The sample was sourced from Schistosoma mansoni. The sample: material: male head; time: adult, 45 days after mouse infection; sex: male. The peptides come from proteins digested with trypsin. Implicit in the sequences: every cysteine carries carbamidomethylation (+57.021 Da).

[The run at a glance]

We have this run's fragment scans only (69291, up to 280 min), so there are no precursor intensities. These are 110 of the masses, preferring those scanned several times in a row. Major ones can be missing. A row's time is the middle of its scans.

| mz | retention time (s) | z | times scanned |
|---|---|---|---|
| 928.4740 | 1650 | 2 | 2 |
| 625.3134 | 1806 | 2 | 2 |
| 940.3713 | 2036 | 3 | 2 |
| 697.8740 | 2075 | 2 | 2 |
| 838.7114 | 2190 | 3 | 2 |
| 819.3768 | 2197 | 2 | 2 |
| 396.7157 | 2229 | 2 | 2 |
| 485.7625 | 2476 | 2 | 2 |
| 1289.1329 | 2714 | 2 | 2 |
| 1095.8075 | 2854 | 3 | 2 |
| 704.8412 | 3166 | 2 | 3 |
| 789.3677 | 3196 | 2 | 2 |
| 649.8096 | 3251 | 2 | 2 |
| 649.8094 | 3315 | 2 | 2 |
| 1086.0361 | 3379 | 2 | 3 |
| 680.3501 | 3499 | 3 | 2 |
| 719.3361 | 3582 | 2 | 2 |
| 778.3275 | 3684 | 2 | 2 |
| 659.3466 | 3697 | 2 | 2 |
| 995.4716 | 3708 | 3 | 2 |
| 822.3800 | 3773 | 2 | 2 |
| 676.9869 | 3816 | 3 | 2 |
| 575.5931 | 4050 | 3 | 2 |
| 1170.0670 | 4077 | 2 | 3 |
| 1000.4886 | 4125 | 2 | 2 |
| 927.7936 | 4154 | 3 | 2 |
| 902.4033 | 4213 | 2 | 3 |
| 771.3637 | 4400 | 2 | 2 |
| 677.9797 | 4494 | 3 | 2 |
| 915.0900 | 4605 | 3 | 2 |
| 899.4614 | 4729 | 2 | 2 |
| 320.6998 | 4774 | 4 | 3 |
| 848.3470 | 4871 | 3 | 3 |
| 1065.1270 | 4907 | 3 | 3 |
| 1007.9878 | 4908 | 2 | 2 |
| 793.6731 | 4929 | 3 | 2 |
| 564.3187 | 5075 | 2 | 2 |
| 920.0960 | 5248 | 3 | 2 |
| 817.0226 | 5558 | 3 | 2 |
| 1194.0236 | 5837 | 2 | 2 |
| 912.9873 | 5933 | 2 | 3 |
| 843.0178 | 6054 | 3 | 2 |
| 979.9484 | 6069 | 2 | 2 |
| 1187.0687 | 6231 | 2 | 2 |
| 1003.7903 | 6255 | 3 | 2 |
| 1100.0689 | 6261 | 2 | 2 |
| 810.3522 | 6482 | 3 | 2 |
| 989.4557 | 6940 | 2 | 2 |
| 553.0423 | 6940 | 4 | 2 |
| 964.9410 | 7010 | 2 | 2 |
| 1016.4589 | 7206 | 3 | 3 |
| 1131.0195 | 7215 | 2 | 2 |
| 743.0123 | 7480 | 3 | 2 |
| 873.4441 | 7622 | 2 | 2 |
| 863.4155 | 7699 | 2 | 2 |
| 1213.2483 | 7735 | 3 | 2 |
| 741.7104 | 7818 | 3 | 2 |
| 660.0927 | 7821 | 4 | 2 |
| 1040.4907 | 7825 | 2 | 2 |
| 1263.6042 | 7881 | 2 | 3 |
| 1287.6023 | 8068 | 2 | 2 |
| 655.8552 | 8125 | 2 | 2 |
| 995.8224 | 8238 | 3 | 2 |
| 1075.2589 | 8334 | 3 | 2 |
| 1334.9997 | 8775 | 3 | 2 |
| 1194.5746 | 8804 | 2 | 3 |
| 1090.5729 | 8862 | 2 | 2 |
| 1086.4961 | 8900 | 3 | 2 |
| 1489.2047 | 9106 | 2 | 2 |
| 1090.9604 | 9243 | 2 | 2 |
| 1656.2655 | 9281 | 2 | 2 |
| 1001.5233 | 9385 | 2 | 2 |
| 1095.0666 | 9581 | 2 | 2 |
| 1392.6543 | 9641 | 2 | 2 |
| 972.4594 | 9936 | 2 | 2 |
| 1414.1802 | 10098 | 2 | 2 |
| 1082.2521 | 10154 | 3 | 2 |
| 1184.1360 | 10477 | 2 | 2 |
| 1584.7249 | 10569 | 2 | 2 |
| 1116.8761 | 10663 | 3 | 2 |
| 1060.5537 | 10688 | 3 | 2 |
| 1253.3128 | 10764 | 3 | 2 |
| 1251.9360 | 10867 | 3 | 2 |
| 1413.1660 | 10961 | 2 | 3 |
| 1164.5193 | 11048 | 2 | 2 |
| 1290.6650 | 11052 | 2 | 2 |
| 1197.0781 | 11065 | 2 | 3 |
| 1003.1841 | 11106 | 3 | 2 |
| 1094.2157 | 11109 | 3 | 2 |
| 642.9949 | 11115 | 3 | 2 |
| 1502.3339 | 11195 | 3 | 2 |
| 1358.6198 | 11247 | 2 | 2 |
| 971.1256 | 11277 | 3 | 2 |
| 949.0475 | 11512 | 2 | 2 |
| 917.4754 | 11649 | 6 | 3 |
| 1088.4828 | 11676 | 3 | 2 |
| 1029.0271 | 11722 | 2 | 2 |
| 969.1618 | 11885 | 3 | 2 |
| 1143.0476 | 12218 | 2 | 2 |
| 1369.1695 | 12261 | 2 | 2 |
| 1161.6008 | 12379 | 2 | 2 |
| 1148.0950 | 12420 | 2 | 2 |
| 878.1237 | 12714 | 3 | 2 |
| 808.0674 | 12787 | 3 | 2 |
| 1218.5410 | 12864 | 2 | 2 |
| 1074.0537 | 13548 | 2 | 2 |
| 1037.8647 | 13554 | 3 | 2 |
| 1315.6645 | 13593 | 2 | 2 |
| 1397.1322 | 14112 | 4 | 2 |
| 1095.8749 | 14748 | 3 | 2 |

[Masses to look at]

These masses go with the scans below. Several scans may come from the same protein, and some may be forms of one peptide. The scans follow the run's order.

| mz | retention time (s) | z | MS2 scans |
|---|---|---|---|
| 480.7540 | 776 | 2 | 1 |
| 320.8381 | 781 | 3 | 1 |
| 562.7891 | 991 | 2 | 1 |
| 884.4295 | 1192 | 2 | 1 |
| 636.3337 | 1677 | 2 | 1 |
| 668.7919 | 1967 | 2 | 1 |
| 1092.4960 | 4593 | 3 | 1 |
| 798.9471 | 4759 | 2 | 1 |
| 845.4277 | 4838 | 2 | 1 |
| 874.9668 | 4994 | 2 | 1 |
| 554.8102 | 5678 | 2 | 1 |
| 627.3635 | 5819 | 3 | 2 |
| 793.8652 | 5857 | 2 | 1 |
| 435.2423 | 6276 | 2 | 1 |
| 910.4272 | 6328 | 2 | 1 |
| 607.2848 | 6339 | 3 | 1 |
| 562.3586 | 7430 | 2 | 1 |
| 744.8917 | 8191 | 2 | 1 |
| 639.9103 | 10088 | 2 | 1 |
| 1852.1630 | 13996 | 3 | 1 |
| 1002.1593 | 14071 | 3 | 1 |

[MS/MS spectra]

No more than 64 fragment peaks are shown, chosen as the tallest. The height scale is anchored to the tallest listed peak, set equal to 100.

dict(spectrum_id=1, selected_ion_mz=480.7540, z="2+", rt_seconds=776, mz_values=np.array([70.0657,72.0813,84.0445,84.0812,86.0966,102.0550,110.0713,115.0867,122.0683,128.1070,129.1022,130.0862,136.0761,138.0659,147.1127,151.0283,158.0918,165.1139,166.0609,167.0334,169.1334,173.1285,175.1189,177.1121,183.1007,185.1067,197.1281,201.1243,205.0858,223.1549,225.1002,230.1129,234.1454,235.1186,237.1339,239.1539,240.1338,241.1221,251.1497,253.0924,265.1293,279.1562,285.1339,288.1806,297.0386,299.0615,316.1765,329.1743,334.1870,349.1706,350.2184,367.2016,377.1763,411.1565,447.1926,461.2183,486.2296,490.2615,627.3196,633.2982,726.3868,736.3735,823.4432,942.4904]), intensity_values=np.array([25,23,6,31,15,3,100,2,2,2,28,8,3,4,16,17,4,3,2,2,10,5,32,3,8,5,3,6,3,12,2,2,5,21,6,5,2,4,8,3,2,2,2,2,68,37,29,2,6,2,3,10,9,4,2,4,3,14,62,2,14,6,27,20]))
Matches:
  HPVHISDR (very strong)
Protein: Putative sorting and assembly machinery (Sam50) protein (A0A3Q0KSI1)
Fragment assignments:
70.07 → imm(P)
72.08 → imm(V)
86.10 → imm(L/I)
110.07 → imm(H)
158.09 → y(1)-NH3
169.13 → internal PV-CO
173.13 → internal IS-CO
175.12 → y(1)
197.13 → internal PV
201.12 → internal IS
223.15 → internal HI-CO
235.12 → b(2)
237.13 → internal VH
251.15 → internal HI
316.18 → b(3)-H2O
334.19 → b(3)
350.22 → internal VHI
377.18 → y(3)
490.26 → y(4)
627.32 → y(5)
726.39 → y(6)
823.44 → y(7)

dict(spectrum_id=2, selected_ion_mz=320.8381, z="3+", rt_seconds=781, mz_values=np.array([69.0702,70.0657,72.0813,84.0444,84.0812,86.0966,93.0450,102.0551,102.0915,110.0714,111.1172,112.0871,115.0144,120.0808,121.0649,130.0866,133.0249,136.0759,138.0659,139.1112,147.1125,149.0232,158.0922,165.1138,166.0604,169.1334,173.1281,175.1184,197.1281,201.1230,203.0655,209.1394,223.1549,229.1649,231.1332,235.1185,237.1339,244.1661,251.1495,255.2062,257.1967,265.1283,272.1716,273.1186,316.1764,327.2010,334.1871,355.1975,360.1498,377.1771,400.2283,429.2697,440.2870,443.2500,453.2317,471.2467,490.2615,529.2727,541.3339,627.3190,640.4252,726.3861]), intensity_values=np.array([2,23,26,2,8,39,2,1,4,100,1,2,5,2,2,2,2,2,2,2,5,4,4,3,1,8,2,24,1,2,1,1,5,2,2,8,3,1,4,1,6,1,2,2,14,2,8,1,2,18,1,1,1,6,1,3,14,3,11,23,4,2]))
Same neutral mass as scan 1, at another charge and at about the same time. The peaks in common include scan 1's b(2), b(3), y(1), y(3), y(4), y(5) and y(6).
Matches:
  HPVHISDR (very strong)
Protein: Putative sorting and assembly machinery (Sam50) protein (A0A3Q0KSI1)
Fragment assignments:
70.07 → imm(P)
72.08 → imm(V)
86.10 → imm(L/I)
110.07 → imm(H)
112.09 → imm(R-NH3)
158.09 → y(1)-NH3
169.13 → internal PV-CO
173.13 → internal IS-CO
175.12 → y(1)
197.13 → internal PV
201.12 → internal IS
203.07 → internal SD
209.14 → internal VH-CO
223.15 → internal HI-CO
235.12 → b(2)
237.13 → internal VH
251.15 → internal HI
273.12 → y(2)-NH3
316.18 → b(3)-H2O
334.19 → b(3)
360.15 → y(3)-NH3
377.18 → y(3)
443.25 → a(4)
453.23 → b(4)-H2O
471.25 → b(4)
490.26 → y(4)
627.32 → y(5)
726.39 → y(6)

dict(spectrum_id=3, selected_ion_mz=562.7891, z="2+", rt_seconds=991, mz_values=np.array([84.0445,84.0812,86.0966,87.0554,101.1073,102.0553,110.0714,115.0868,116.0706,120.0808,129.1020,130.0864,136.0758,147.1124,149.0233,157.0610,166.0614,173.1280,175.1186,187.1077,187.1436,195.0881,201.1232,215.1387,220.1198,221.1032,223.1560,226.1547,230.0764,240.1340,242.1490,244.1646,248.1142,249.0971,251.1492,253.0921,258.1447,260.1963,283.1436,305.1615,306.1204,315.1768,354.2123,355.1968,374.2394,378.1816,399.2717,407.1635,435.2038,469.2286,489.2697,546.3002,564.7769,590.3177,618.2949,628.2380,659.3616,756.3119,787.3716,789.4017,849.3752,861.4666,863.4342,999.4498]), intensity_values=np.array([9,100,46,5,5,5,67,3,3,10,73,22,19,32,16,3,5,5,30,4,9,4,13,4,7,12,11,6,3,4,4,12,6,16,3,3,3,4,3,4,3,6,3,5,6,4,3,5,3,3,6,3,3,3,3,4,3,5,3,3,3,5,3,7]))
Matches: not identified

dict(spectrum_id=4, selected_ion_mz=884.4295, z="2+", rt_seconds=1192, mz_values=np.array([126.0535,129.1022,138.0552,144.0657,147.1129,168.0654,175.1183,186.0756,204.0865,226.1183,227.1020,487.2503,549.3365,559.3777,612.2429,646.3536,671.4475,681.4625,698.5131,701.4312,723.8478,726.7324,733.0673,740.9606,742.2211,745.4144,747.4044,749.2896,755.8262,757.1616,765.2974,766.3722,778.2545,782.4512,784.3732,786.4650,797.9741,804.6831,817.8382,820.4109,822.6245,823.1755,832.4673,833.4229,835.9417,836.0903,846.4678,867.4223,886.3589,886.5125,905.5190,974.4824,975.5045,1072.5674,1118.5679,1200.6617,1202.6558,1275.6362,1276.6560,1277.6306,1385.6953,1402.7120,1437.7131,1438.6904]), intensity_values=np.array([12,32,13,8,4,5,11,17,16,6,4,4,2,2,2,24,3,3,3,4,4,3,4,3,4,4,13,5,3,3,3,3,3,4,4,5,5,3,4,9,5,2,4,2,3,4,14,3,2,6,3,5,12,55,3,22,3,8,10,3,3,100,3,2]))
Matches: no reliable match

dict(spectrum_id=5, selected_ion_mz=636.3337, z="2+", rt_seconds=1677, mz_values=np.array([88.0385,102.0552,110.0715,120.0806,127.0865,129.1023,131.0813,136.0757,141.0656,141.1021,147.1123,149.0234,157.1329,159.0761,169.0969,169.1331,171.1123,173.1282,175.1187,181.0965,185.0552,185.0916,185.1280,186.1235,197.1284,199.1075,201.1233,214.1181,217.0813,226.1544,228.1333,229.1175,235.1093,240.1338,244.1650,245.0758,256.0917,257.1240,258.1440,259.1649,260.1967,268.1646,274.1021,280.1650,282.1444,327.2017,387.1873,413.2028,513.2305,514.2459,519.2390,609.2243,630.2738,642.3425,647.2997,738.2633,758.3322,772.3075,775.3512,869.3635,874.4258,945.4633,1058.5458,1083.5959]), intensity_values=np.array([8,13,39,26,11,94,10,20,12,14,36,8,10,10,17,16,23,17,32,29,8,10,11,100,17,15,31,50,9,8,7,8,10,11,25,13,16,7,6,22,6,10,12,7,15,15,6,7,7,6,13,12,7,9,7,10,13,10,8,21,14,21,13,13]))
Matches:
  NVIAVQQNEEK (very strong)
Protein: Arginyl-tRNA--protein transferase 1 (A0A3Q0KL67)
Fragment assignments:
102.06 → imm(E)
129.10 → y(1)-H2O
147.11 → y(1)
186.12 → a(2)
214.12 → b(2)
258.14 → y(2)-H2O
327.20 → b(3)
387.19 → y(3)-H2O
519.24 → y(4)
630.27 → y(5)-NH3
647.30 → y(5)
758.33 → y(6)-NH3
775.35 → y(6)
874.43 → y(7)
945.46 → y(8)
1058.55 → y(9)

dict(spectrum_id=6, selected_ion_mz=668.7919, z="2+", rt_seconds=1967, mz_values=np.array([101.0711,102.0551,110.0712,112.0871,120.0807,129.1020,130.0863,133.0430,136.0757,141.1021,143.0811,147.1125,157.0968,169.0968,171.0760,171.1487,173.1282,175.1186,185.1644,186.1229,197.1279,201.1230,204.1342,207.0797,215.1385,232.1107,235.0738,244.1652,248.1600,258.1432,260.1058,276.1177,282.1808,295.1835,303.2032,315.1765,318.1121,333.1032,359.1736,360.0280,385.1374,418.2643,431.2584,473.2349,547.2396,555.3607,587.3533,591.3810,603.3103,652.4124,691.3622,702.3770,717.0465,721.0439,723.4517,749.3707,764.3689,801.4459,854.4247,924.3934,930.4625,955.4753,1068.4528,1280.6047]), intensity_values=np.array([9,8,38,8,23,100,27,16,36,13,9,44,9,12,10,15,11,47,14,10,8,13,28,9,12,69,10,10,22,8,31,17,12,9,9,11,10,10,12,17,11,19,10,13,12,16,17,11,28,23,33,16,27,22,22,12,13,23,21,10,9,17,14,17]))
Matches:
  M(ox)SM(ox)TYGTDGITK (very strong)
Protein: Putative sorting and assembly machinery (Sam50) protein (A0A3Q0KSI1)
Fragment assignments:
129.10 → y(1)-H2O
130.09 → y(1)-NH3
136.08 → imm(Y)
147.11 → y(1)
171.08 → b(2)-CH4SO
207.08 → a(2)
235.07 → b(2)
248.16 → y(2)
318.11 → b(3)-CH4SO
418.26 → y(4)
691.36 → y(7)
854.42 → y(8)
955.48 → y(9)

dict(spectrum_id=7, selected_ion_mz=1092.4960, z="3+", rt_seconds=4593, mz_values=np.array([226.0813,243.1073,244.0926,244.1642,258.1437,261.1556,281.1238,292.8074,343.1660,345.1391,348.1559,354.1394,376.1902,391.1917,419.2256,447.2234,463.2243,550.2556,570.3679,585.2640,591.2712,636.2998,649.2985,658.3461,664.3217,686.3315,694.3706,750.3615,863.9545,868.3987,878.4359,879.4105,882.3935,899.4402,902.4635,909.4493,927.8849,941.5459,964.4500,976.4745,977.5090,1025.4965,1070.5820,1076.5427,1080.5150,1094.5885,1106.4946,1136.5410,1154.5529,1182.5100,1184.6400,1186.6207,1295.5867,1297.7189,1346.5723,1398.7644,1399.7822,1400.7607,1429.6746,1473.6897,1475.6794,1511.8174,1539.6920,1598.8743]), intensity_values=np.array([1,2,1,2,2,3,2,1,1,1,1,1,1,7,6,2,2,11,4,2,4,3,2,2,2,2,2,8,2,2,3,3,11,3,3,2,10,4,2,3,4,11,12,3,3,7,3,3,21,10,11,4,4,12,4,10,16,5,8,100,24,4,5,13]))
Matches:
  NAPSTSHTLNTPNNNDDNNVEFQSISSSNR as its M+1 isotope (moderate)
Protein: Arginyl-tRNA--protein transferase 1 (A0A3Q0KL67), if the peptide is right
Fragment assignments:
348.16 → b(7)²⁺
376.19 → y(3)
463.22 → y(4)
550.26 → y(5)
750.36 → y(7)
878.44 → y(8)
909.45 → b(9)
1025.50 → y(9)
1136.54 → y(10)-H2O
1154.55 → y(10)

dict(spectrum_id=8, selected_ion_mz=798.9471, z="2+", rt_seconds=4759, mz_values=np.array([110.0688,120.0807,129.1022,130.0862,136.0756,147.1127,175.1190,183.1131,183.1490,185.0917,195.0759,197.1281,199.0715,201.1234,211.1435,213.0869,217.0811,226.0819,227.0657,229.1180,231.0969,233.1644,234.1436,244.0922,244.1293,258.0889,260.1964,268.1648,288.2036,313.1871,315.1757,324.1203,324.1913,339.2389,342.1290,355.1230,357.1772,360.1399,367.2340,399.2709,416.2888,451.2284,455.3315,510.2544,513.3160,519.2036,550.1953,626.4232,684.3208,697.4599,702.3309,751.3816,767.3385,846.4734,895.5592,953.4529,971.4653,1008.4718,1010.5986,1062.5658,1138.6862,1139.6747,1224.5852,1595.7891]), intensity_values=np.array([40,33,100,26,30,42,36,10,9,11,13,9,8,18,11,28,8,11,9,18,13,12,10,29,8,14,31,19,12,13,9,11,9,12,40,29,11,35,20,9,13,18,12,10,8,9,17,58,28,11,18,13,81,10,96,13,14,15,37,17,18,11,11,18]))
Matches:
  ETEVKDPTAPLGVLK (very strong)
Protein: Putative sorting and assembly machinery (Sam50) protein (A0A3Q0KSI1)
Fragment assignments:
129.10 → y(1)-H2O
130.09 → y(1)-NH3
147.11 → y(1)
213.09 → b(2)-H2O
231.10 → b(2)
260.20 → y(2)
268.16 → internal PLG
342.13 → b(3)-H2O
360.14 → b(3)
367.23 → internal PLGV
416.29 → y(4)
626.42 → y(6)
684.32 → b(6)-H2O
697.46 → y(7)
702.33 → b(6)
895.56 → y(9)
953.45 → b(9)-H2O
971.47 → b(9)
1138.69 → y(11)

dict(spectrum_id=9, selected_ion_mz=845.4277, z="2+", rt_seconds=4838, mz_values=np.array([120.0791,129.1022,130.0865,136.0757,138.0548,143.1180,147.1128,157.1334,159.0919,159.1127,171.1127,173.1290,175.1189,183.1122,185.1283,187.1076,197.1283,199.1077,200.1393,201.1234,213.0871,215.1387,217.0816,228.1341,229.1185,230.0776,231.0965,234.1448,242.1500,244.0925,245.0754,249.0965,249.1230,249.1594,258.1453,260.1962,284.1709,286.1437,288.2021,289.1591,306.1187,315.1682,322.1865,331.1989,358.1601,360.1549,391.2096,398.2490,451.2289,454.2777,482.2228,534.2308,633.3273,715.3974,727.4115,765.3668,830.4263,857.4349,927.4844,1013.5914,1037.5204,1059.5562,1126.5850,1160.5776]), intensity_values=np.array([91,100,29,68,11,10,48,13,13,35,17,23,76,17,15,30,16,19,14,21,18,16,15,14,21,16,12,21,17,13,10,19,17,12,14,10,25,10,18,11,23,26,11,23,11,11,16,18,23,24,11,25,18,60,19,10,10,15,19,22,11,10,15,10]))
Matches:
  SVFTEAQAESSVGLHK (strong)
Protein: Putative sorting and assembly machinery (Sam50) protein (A0A3Q0KSI1)
Fragment assignments:
120.08 → imm(F)
129.10 → y(1)-H2O
130.09 → y(1)-NH3
147.11 → y(1)
159.11 → a(2)
187.11 → b(2)
284.17 → y(2)
454.28 → y(4)
727.41 → y(7)
927.48 → y(9)
1126.59 → y(11)

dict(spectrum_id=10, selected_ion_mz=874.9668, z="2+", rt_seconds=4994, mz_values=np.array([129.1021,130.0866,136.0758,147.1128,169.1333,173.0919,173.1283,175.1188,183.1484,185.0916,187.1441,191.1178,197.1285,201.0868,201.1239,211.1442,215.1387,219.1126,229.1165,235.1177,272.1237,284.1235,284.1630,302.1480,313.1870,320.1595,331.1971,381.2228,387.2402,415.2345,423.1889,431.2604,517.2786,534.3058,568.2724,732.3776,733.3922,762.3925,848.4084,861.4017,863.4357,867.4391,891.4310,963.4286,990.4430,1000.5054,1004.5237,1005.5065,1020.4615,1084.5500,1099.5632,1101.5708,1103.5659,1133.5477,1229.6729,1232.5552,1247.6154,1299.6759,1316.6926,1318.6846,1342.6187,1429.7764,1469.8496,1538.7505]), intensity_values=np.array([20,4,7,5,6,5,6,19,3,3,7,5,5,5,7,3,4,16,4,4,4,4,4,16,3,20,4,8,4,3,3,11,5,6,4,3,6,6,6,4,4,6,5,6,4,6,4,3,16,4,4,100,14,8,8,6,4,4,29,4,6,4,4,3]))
Matches:
  FATISKPLENNPYVR (very strong)
Protein: Putative sorting and assembly machinery (Sam50) protein (A0A3Q0KSI1)
Fragment assignments:
136.08 → imm(Y)
173.09 → internal AT
173.13 → internal IS-CO
175.12 → y(1)
183.15 → internal PL-CO
187.14 → internal TI-CO
191.12 → a(2)
197.13 → internal TI-H2O
201.12 → internal IS
211.14 → internal PL
215.14 → internal TI
219.11 → b(2)
302.15 → b(3)-H2O
313.19 → internal SKP
320.16 → b(3)
415.23 → b(4)-H2O
517.28 → y(4)-NH3
534.31 → y(4)
568.27 → internal PLENN
762.39 → y(6)
891.43 → y(7)
1004.52 → y(8)
1101.57 → y(9)
1229.67 → y(10)
1299.68 → y(11)-NH3
1316.69 → y(11)
1429.78 → y(12)

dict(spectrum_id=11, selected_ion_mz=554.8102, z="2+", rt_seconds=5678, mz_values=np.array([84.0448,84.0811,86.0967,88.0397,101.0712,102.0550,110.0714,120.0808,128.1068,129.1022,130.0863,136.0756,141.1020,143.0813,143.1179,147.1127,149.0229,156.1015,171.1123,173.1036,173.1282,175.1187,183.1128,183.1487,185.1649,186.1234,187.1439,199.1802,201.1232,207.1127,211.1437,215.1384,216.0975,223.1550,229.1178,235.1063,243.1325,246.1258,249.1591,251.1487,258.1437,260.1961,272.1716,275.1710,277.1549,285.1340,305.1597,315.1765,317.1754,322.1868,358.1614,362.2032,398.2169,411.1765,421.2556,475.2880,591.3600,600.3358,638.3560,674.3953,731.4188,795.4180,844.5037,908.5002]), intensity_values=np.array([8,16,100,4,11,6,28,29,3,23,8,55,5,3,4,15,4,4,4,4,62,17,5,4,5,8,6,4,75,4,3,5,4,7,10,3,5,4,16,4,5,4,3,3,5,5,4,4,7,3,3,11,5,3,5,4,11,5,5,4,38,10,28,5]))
Matches:
  TVIGM(ox)GIVFR (very strong)
Protein: Putative sorting and assembly machinery (Sam50) protein (A0A3Q0KSI1)
Fragment assignments:
86.10 → imm(L/I)
120.08 → imm(F)
143.12 → internal IG-CO
171.11 → internal IG
173.13 → a(2)
175.12 → y(1)
183.11 → b(2)-H2O
201.12 → b(2)
305.16 → y(2)-NH3
322.19 → y(2)
421.26 → y(3)
591.36 → y(5)
674.40 → y(6)-CH4SO
731.42 → y(7)-CH4SO
795.42 → y(7)
844.50 → y(8)-CH4SO
908.50 → y(8)

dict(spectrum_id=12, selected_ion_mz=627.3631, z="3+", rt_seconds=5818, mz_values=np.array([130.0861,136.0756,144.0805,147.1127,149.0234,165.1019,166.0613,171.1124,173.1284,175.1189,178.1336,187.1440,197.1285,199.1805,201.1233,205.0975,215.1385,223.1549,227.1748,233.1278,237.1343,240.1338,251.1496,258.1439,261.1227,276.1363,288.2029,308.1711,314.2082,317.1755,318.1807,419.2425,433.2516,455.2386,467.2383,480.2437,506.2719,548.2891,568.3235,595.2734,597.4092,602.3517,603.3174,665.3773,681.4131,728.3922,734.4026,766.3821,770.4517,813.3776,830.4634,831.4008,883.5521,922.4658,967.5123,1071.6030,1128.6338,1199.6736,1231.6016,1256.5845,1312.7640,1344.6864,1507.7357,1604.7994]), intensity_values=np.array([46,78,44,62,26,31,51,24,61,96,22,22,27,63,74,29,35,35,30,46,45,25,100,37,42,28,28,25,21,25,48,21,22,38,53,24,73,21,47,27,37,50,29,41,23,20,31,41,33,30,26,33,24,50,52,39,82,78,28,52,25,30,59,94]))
Matches:
  LHGFLLAGSTLERPIQK (very strong)
Protein: Putative sorting and assembly machinery (Sam50) protein (A0A3Q0KSI1)
Fragment assignments:
130.09 → y(1)-NH3
147.11 → y(1)
223.15 → a(2)
251.15 → b(2)
258.14 → y(2)-NH3
308.17 → b(3)
318.18 → internal GFL
455.24 → b(4)
568.32 → b(5)
681.41 → b(6)
770.45 → y(6)
1071.60 → y(9)
1128.63 → y(10)
1199.67 → y(11)
1312.76 → y(12)

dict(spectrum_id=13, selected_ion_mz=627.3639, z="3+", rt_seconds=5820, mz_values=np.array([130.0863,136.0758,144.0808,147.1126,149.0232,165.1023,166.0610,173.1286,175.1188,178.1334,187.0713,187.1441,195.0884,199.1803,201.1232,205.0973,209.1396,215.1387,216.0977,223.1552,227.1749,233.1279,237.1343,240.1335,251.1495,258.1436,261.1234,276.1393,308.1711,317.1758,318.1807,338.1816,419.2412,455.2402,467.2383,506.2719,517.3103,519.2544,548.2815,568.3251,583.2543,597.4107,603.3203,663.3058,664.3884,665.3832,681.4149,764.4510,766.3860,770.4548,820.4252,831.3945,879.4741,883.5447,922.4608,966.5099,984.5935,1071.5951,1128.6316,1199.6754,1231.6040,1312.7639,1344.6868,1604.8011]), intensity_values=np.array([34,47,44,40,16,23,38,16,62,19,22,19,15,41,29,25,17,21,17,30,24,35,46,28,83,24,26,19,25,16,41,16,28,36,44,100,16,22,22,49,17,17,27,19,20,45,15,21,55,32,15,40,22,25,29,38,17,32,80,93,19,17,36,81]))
Same precursor as scan 12 and at about the same time. The peaks in common include scan 12's b(5), b(6), y(1), y(6), y(9), y(10), y(11) and y(12).
Matches:
  LHGFLLAGSTLERPIQK (very strong)
Protein: Putative sorting and assembly machinery (Sam50) protein (A0A3Q0KSI1)
Fragment assignments:
130.09 → y(1)-NH3
147.11 → y(1)
216.10 → internal AGS
223.16 → a(2)
251.15 → b(2)
258.14 → y(2)-NH3
308.17 → b(3)
318.18 → internal GFL
455.24 → b(4)
568.33 → b(5)
681.41 → b(6)
770.45 → y(6)
883.54 → y(7)
984.59 → y(8)
1071.60 → y(9)
1128.63 → y(10)
1199.68 → y(11)
1312.76 → y(12)

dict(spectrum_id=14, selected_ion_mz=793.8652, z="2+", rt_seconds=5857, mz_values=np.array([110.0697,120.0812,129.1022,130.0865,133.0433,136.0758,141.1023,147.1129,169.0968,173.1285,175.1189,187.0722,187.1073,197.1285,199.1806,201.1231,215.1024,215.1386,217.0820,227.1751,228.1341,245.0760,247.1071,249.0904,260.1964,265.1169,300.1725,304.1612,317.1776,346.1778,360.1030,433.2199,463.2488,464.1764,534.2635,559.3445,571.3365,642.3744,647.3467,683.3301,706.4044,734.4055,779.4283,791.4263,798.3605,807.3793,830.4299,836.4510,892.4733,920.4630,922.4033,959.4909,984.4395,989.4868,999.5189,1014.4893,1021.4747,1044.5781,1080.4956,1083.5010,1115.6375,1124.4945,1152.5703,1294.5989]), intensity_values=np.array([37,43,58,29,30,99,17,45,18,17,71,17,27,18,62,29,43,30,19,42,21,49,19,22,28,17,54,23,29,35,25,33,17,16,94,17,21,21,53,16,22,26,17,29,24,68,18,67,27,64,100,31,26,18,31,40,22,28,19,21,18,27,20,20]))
Matches:
  VDEDEYGGYGEIIK (very strong)
Protein: TPR_REGION domain-containing protein (A0AA82MT47)
Fragment assignments:
129.10 → y(1)-H2O
130.09 → y(1)-NH3
136.08 → imm(Y)
147.11 → y(1)
187.11 → a(2)
215.10 → b(2)
260.20 → y(2)
559.34 → y(5)
779.43 → y(7)
836.45 → y(8)
999.52 → y(9)

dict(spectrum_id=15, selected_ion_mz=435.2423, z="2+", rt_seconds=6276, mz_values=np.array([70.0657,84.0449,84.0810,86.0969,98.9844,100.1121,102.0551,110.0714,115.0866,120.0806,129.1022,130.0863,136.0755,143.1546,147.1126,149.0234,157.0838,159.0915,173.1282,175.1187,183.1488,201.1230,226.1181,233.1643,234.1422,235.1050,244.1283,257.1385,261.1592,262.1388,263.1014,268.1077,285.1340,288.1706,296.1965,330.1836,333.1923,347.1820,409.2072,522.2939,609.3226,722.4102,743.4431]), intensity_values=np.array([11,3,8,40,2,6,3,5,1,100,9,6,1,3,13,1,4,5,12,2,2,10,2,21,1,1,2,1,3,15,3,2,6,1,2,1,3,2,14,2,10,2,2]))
Matches:
  FLSLFDK (very strong)
Protein: Uncharacterized protein (A0A5K4FA10)
Fragment assignments:
84.08 → imm(K-NH3)
86.10 → imm(L/I)
120.08 → imm(F)
129.10 → y(1)-H2O
130.09 → y(1)-NH3
147.11 → y(1)
173.13 → internal LS-CO
201.12 → internal LS
233.16 → a(2)
235.11 → internal FD-CO
244.13 → y(2)-H2O
261.16 → b(2)
262.14 → y(2)
263.10 → internal FD
330.18 → b(3)-H2O
409.21 → y(3)
522.29 → y(4)
609.32 → y(5)
722.41 → y(6)

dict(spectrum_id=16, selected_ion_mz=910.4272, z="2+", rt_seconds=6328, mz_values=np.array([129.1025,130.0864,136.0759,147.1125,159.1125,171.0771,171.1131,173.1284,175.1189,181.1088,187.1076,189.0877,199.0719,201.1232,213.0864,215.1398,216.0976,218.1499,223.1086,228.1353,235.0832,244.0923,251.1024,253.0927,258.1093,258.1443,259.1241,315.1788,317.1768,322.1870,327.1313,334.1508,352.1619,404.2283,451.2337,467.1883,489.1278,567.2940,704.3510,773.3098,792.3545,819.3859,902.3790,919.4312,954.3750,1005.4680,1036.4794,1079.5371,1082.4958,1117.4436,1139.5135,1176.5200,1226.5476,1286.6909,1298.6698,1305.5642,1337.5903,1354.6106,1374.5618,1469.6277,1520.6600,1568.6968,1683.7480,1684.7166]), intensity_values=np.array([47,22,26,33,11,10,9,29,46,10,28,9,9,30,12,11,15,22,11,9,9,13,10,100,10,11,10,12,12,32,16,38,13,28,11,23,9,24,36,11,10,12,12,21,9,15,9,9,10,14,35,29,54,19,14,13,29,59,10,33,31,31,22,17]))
Matches:
  VSIGGTEGNWDHYWAK (very strong)
Protein: Putative sorting and assembly machinery (Sam50) protein (A0A3Q0KSI1)
Fragment assignments:
129.10 → y(1)-H2O
130.09 → y(1)-NH3
136.08 → imm(Y)
147.11 → y(1)
159.11 → a(2)
187.11 → b(2)
201.12 → y(2)-NH3
216.10 → internal GGT
218.15 → y(2)
228.14 → internal IGG
258.14 → internal SIG
404.23 → y(3)
567.29 → y(4)
704.35 → y(5)
819.39 → y(6)
1176.52 → y(9)
1305.56 → y(10)
1520.66 → y(13)
Further peaks fit a co-eluting peptide: HDVDQSGYFSAYEFR [z=2] - y(1) 175.12, b(2) 253.09, y(2) 322.19, b(3) 352.16, b(4) 467.19, y(7) 919.43, y(8) 1082.50, y(9) 1139.51, y(10) 1226.55, y(11) 1354.61, y(12) 1469.63, y(13) 1568.70

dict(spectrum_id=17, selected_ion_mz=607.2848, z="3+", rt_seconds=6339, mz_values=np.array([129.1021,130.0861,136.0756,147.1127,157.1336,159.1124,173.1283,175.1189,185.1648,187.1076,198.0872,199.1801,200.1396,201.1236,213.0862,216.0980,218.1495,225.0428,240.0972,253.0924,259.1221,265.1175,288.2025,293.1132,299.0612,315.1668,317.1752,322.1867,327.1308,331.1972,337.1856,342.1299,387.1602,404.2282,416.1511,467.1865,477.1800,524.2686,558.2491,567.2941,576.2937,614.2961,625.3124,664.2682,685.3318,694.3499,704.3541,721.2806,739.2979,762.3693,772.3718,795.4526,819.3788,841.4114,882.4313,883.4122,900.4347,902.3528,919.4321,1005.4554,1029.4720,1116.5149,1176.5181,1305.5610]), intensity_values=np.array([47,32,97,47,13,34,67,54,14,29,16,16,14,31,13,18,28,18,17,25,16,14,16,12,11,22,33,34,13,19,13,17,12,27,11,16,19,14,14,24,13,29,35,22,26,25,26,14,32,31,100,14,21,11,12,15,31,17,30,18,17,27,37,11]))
Same neutral mass as scan 16, at another charge and at about the same time. The peaks in common include that scan's y(1), y(2), y(3), y(4), y(5), y(6), y(9) and y(10).
Matches:
  VSIGGTEGNWDHYWAK (very strong)
Protein: Putative sorting and assembly machinery (Sam50) protein (A0A3Q0KSI1)
Fragment assignments:
129.10 → y(1)-H2O
130.09 → y(1)-NH3
136.08 → imm(Y)
147.11 → y(1)
159.11 → a(2)
187.11 → b(2)
198.09 → internal GGT-H2O
200.14 → y(2)-H2O
201.12 → y(2)-NH3
216.10 → internal GGT
218.15 → y(2)
315.17 → internal SIGG
404.23 → y(3)
558.25 → internal HYWA
567.29 → y(4)
704.35 → y(5)
819.38 → y(6)
1005.46 → y(7)
1176.52 → y(9)
1305.56 → y(10)

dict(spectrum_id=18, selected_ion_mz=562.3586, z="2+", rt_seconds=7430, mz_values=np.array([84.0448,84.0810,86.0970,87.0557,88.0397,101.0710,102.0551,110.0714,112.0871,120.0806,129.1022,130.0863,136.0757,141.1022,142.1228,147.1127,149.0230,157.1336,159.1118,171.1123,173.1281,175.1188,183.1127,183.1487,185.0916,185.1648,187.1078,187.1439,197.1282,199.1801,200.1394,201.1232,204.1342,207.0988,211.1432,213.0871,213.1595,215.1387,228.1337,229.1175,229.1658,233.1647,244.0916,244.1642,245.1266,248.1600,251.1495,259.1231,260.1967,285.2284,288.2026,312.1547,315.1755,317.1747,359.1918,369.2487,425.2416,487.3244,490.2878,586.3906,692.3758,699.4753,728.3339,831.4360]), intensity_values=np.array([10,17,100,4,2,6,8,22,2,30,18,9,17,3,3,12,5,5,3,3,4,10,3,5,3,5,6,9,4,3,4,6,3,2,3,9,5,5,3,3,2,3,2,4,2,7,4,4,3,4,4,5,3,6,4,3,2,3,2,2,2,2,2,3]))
Matches:
  LPDVLVVQLK (very strong)
Protein: Ubiquitin carboxyl-terminal hydrolase (A0A3Q0KLB4)
Fragment assignments:
84.04 → imm(Q-NH3)
84.08 → imm(K-NH3)
86.10 → imm(L/I)
88.04 → imm(D)
101.07 → imm(Q)
129.10 → y(1)-H2O
130.09 → y(1)-NH3
147.11 → y(1)
183.15 → a(2)
211.14 → b(2)
260.20 → y(2)
312.15 → internal PDV
425.24 → b(4)
487.32 → y(4)
586.39 → y(5)
699.48 → y(6)

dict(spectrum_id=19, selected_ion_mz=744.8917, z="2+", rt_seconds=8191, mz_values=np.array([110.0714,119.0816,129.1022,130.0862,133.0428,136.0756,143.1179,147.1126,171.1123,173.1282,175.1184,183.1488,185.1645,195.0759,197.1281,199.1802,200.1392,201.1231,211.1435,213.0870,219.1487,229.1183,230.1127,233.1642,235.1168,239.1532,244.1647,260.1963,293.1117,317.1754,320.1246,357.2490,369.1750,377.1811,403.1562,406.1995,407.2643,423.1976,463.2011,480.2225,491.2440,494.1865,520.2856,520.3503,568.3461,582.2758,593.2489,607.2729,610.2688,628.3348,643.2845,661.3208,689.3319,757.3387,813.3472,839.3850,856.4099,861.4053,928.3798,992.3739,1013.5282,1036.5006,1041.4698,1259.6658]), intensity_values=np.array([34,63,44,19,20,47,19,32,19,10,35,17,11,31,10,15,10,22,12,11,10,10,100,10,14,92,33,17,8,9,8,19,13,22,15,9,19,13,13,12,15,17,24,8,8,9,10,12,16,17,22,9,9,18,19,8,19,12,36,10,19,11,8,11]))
Matches:
  TQFVSNYEIFLK (very strong)
Protein: TPR_REGION domain-containing protein (A0AA82MT47)
Fragment assignments:
129.10 → y(1)-H2O
130.09 → y(1)-NH3
136.08 → imm(Y)
147.11 → y(1)
213.09 → b(2)-NH3
230.11 → b(2)
260.20 → y(2)
377.18 → b(3)
406.20 → internal YEI
407.26 → y(3)
494.19 → internal SNYE
520.35 → y(4)
1013.53 → y(8)
1259.67 → y(10)
Further peaks fit a co-eluting peptide: NNPHFFVLCIDSM(ox)YSSMR [z=3] - y(1) 175.12, b(4) 463.20, y(4) 480.22, b(5) 610.27, y(5) 643.28, b(6) 757.34, b(7) 856.41, y(8) 992.37

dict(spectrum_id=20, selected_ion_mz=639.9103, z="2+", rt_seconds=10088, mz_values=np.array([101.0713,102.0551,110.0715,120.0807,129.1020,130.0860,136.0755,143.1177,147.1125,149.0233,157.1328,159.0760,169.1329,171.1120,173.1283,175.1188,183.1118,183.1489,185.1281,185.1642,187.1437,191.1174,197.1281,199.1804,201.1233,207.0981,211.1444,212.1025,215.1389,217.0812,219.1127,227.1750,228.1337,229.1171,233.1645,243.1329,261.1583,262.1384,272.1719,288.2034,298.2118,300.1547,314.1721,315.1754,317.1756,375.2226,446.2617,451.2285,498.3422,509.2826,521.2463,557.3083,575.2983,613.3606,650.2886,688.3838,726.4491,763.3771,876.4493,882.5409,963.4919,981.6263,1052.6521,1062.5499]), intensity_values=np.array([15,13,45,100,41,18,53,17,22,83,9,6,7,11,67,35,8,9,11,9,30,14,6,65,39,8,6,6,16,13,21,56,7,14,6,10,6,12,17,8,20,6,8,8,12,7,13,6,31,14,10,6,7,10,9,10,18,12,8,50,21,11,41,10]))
Matches:
  LIAVGVIDLLPR (very strong)
Protein: Arginyl-tRNA--protein transferase 1 (A0A3Q0KL67)
Fragment assignments:
175.12 → y(1)
199.18 → a(2)
227.18 → b(2)
228.13 → internal AVG
272.17 → y(2)
298.21 → b(3)
498.34 → y(4)
613.36 → y(5)
726.45 → y(6)
882.54 → y(8)
1052.65 → y(10)
Further peaks fit a co-eluting peptide: FAVSLLEAMSGR [z=2] - b(2) 219.11, y(5) 521.25, y(6) 650.29, y(7) 763.38, y(9) 963.49

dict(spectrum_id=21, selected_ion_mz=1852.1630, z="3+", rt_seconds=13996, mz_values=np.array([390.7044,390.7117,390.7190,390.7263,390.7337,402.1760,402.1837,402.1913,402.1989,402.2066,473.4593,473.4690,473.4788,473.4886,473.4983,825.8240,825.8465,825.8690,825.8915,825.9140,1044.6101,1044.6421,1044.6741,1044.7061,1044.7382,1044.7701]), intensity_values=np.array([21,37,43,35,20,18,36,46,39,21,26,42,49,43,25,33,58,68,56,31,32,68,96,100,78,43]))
Matches: no reliable match

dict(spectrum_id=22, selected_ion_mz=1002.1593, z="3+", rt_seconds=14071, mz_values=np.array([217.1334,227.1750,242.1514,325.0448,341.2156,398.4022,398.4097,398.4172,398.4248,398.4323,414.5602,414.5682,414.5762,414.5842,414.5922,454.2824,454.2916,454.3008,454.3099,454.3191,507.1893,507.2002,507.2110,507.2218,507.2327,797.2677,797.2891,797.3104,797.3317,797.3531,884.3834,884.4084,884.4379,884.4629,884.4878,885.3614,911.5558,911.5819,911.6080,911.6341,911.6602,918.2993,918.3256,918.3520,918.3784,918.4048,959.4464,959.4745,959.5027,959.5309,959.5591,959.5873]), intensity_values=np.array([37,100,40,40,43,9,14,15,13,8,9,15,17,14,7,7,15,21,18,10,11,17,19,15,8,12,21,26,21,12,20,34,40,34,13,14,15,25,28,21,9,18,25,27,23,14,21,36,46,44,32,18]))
Matches: no confident match

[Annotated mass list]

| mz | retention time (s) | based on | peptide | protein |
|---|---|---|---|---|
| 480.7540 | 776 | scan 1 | HPVHISDR | Putative sorting and assembly machinery (Sam50) protein (A0A3Q0KSI1) |
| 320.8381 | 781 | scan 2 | HPVHISDR | Putative sorting and assembly machinery (Sam50) protein (A0A3Q0KSI1) |
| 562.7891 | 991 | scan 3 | unknown | - |
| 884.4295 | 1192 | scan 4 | unknown | - |
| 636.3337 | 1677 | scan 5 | NVIAVQQNEEK | Arginyl-tRNA--protein transferase 1 (A0A3Q0KL67) |
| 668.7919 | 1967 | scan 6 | M(ox)SM(ox)TYGTDGITK | Putative sorting and assembly machinery (Sam50) protein (A0A3Q0KSI1) |
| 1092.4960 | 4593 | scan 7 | NAPSTSHTLNTPNNNDDNNVEFQSISSSNR as its M+1 isotope (uncertain) | Arginyl-tRNA--protein transferase 1 (A0A3Q0KL67), if the peptide is right |
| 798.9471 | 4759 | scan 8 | ETEVKDPTAPLGVLK | Putative sorting and assembly machinery (Sam50) protein (A0A3Q0KSI1) |
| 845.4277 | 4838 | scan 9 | SVFTEAQAESSVGLHK | Putative sorting and assembly machinery (Sam50) protein (A0A3Q0KSI1) |
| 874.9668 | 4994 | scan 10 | FATISKPLENNPYVR | Putative sorting and assembly machinery (Sam50) protein (A0A3Q0KSI1) |
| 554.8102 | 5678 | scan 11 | TVIGM(ox)GIVFR | Putative sorting and assembly machinery (Sam50) protein (A0A3Q0KSI1) |
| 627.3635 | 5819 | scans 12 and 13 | LHGFLLAGSTLERPIQK | Putative sorting and assembly machinery (Sam50) protein (A0A3Q0KSI1) |
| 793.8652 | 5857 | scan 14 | VDEDEYGGYGEIIK | TPR_REGION domain-containing protein (A0AA82MT47) |
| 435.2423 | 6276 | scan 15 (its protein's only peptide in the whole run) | FLSLFDK | Uncharacterized protein (A0A5K4FA10) (rests on one peptide) |
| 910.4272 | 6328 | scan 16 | VSIGGTEGNWDHYWAK | Putative sorting and assembly machinery (Sam50) protein (A0A3Q0KSI1) |
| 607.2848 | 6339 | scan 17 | VSIGGTEGNWDHYWAK | Putative sorting and assembly machinery (Sam50) protein (A0A3Q0KSI1) |
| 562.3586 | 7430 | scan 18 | LPDVLVVQLK | Ubiquitin carboxyl-terminal hydrolase (A0A3Q0KLB4) |
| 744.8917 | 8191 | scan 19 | TQFVSNYEIFLK | TPR_REGION domain-containing protein (A0AA82MT47) |
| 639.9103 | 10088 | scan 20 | LIAVGVIDLLPR | Arginyl-tRNA--protein transferase 1 (A0A3Q0KL67) |
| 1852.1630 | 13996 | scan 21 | unknown | - |
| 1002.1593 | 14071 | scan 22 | unknown | - |

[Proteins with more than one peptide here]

- Scans 1, 2, 6, 8, 9, 10, 11, 12, 13, 16 and 17: 8 peptides of Putative sorting and assembly machinery (Sam50) protein (A0A3Q0KSI1). These scans cover residues 100-111, 143-173, 180-195, 204-218, 320-327, 418-434 and 462-471 of its 507 residues.
- Scans 5 and 20: 2 peptides of Arginyl-tRNA--protein transferase 1 (A0A3Q0KL67). These scans cover residues 143-153 and 366-377 of its 597 residues. Scan 7 may belong here too.
- Scans 14 and 19: 2 peptides of TPR_REGION domain-containing protein (A0AA82MT47). These scans cover residues 9-20 and 85-98 of its 127 residues.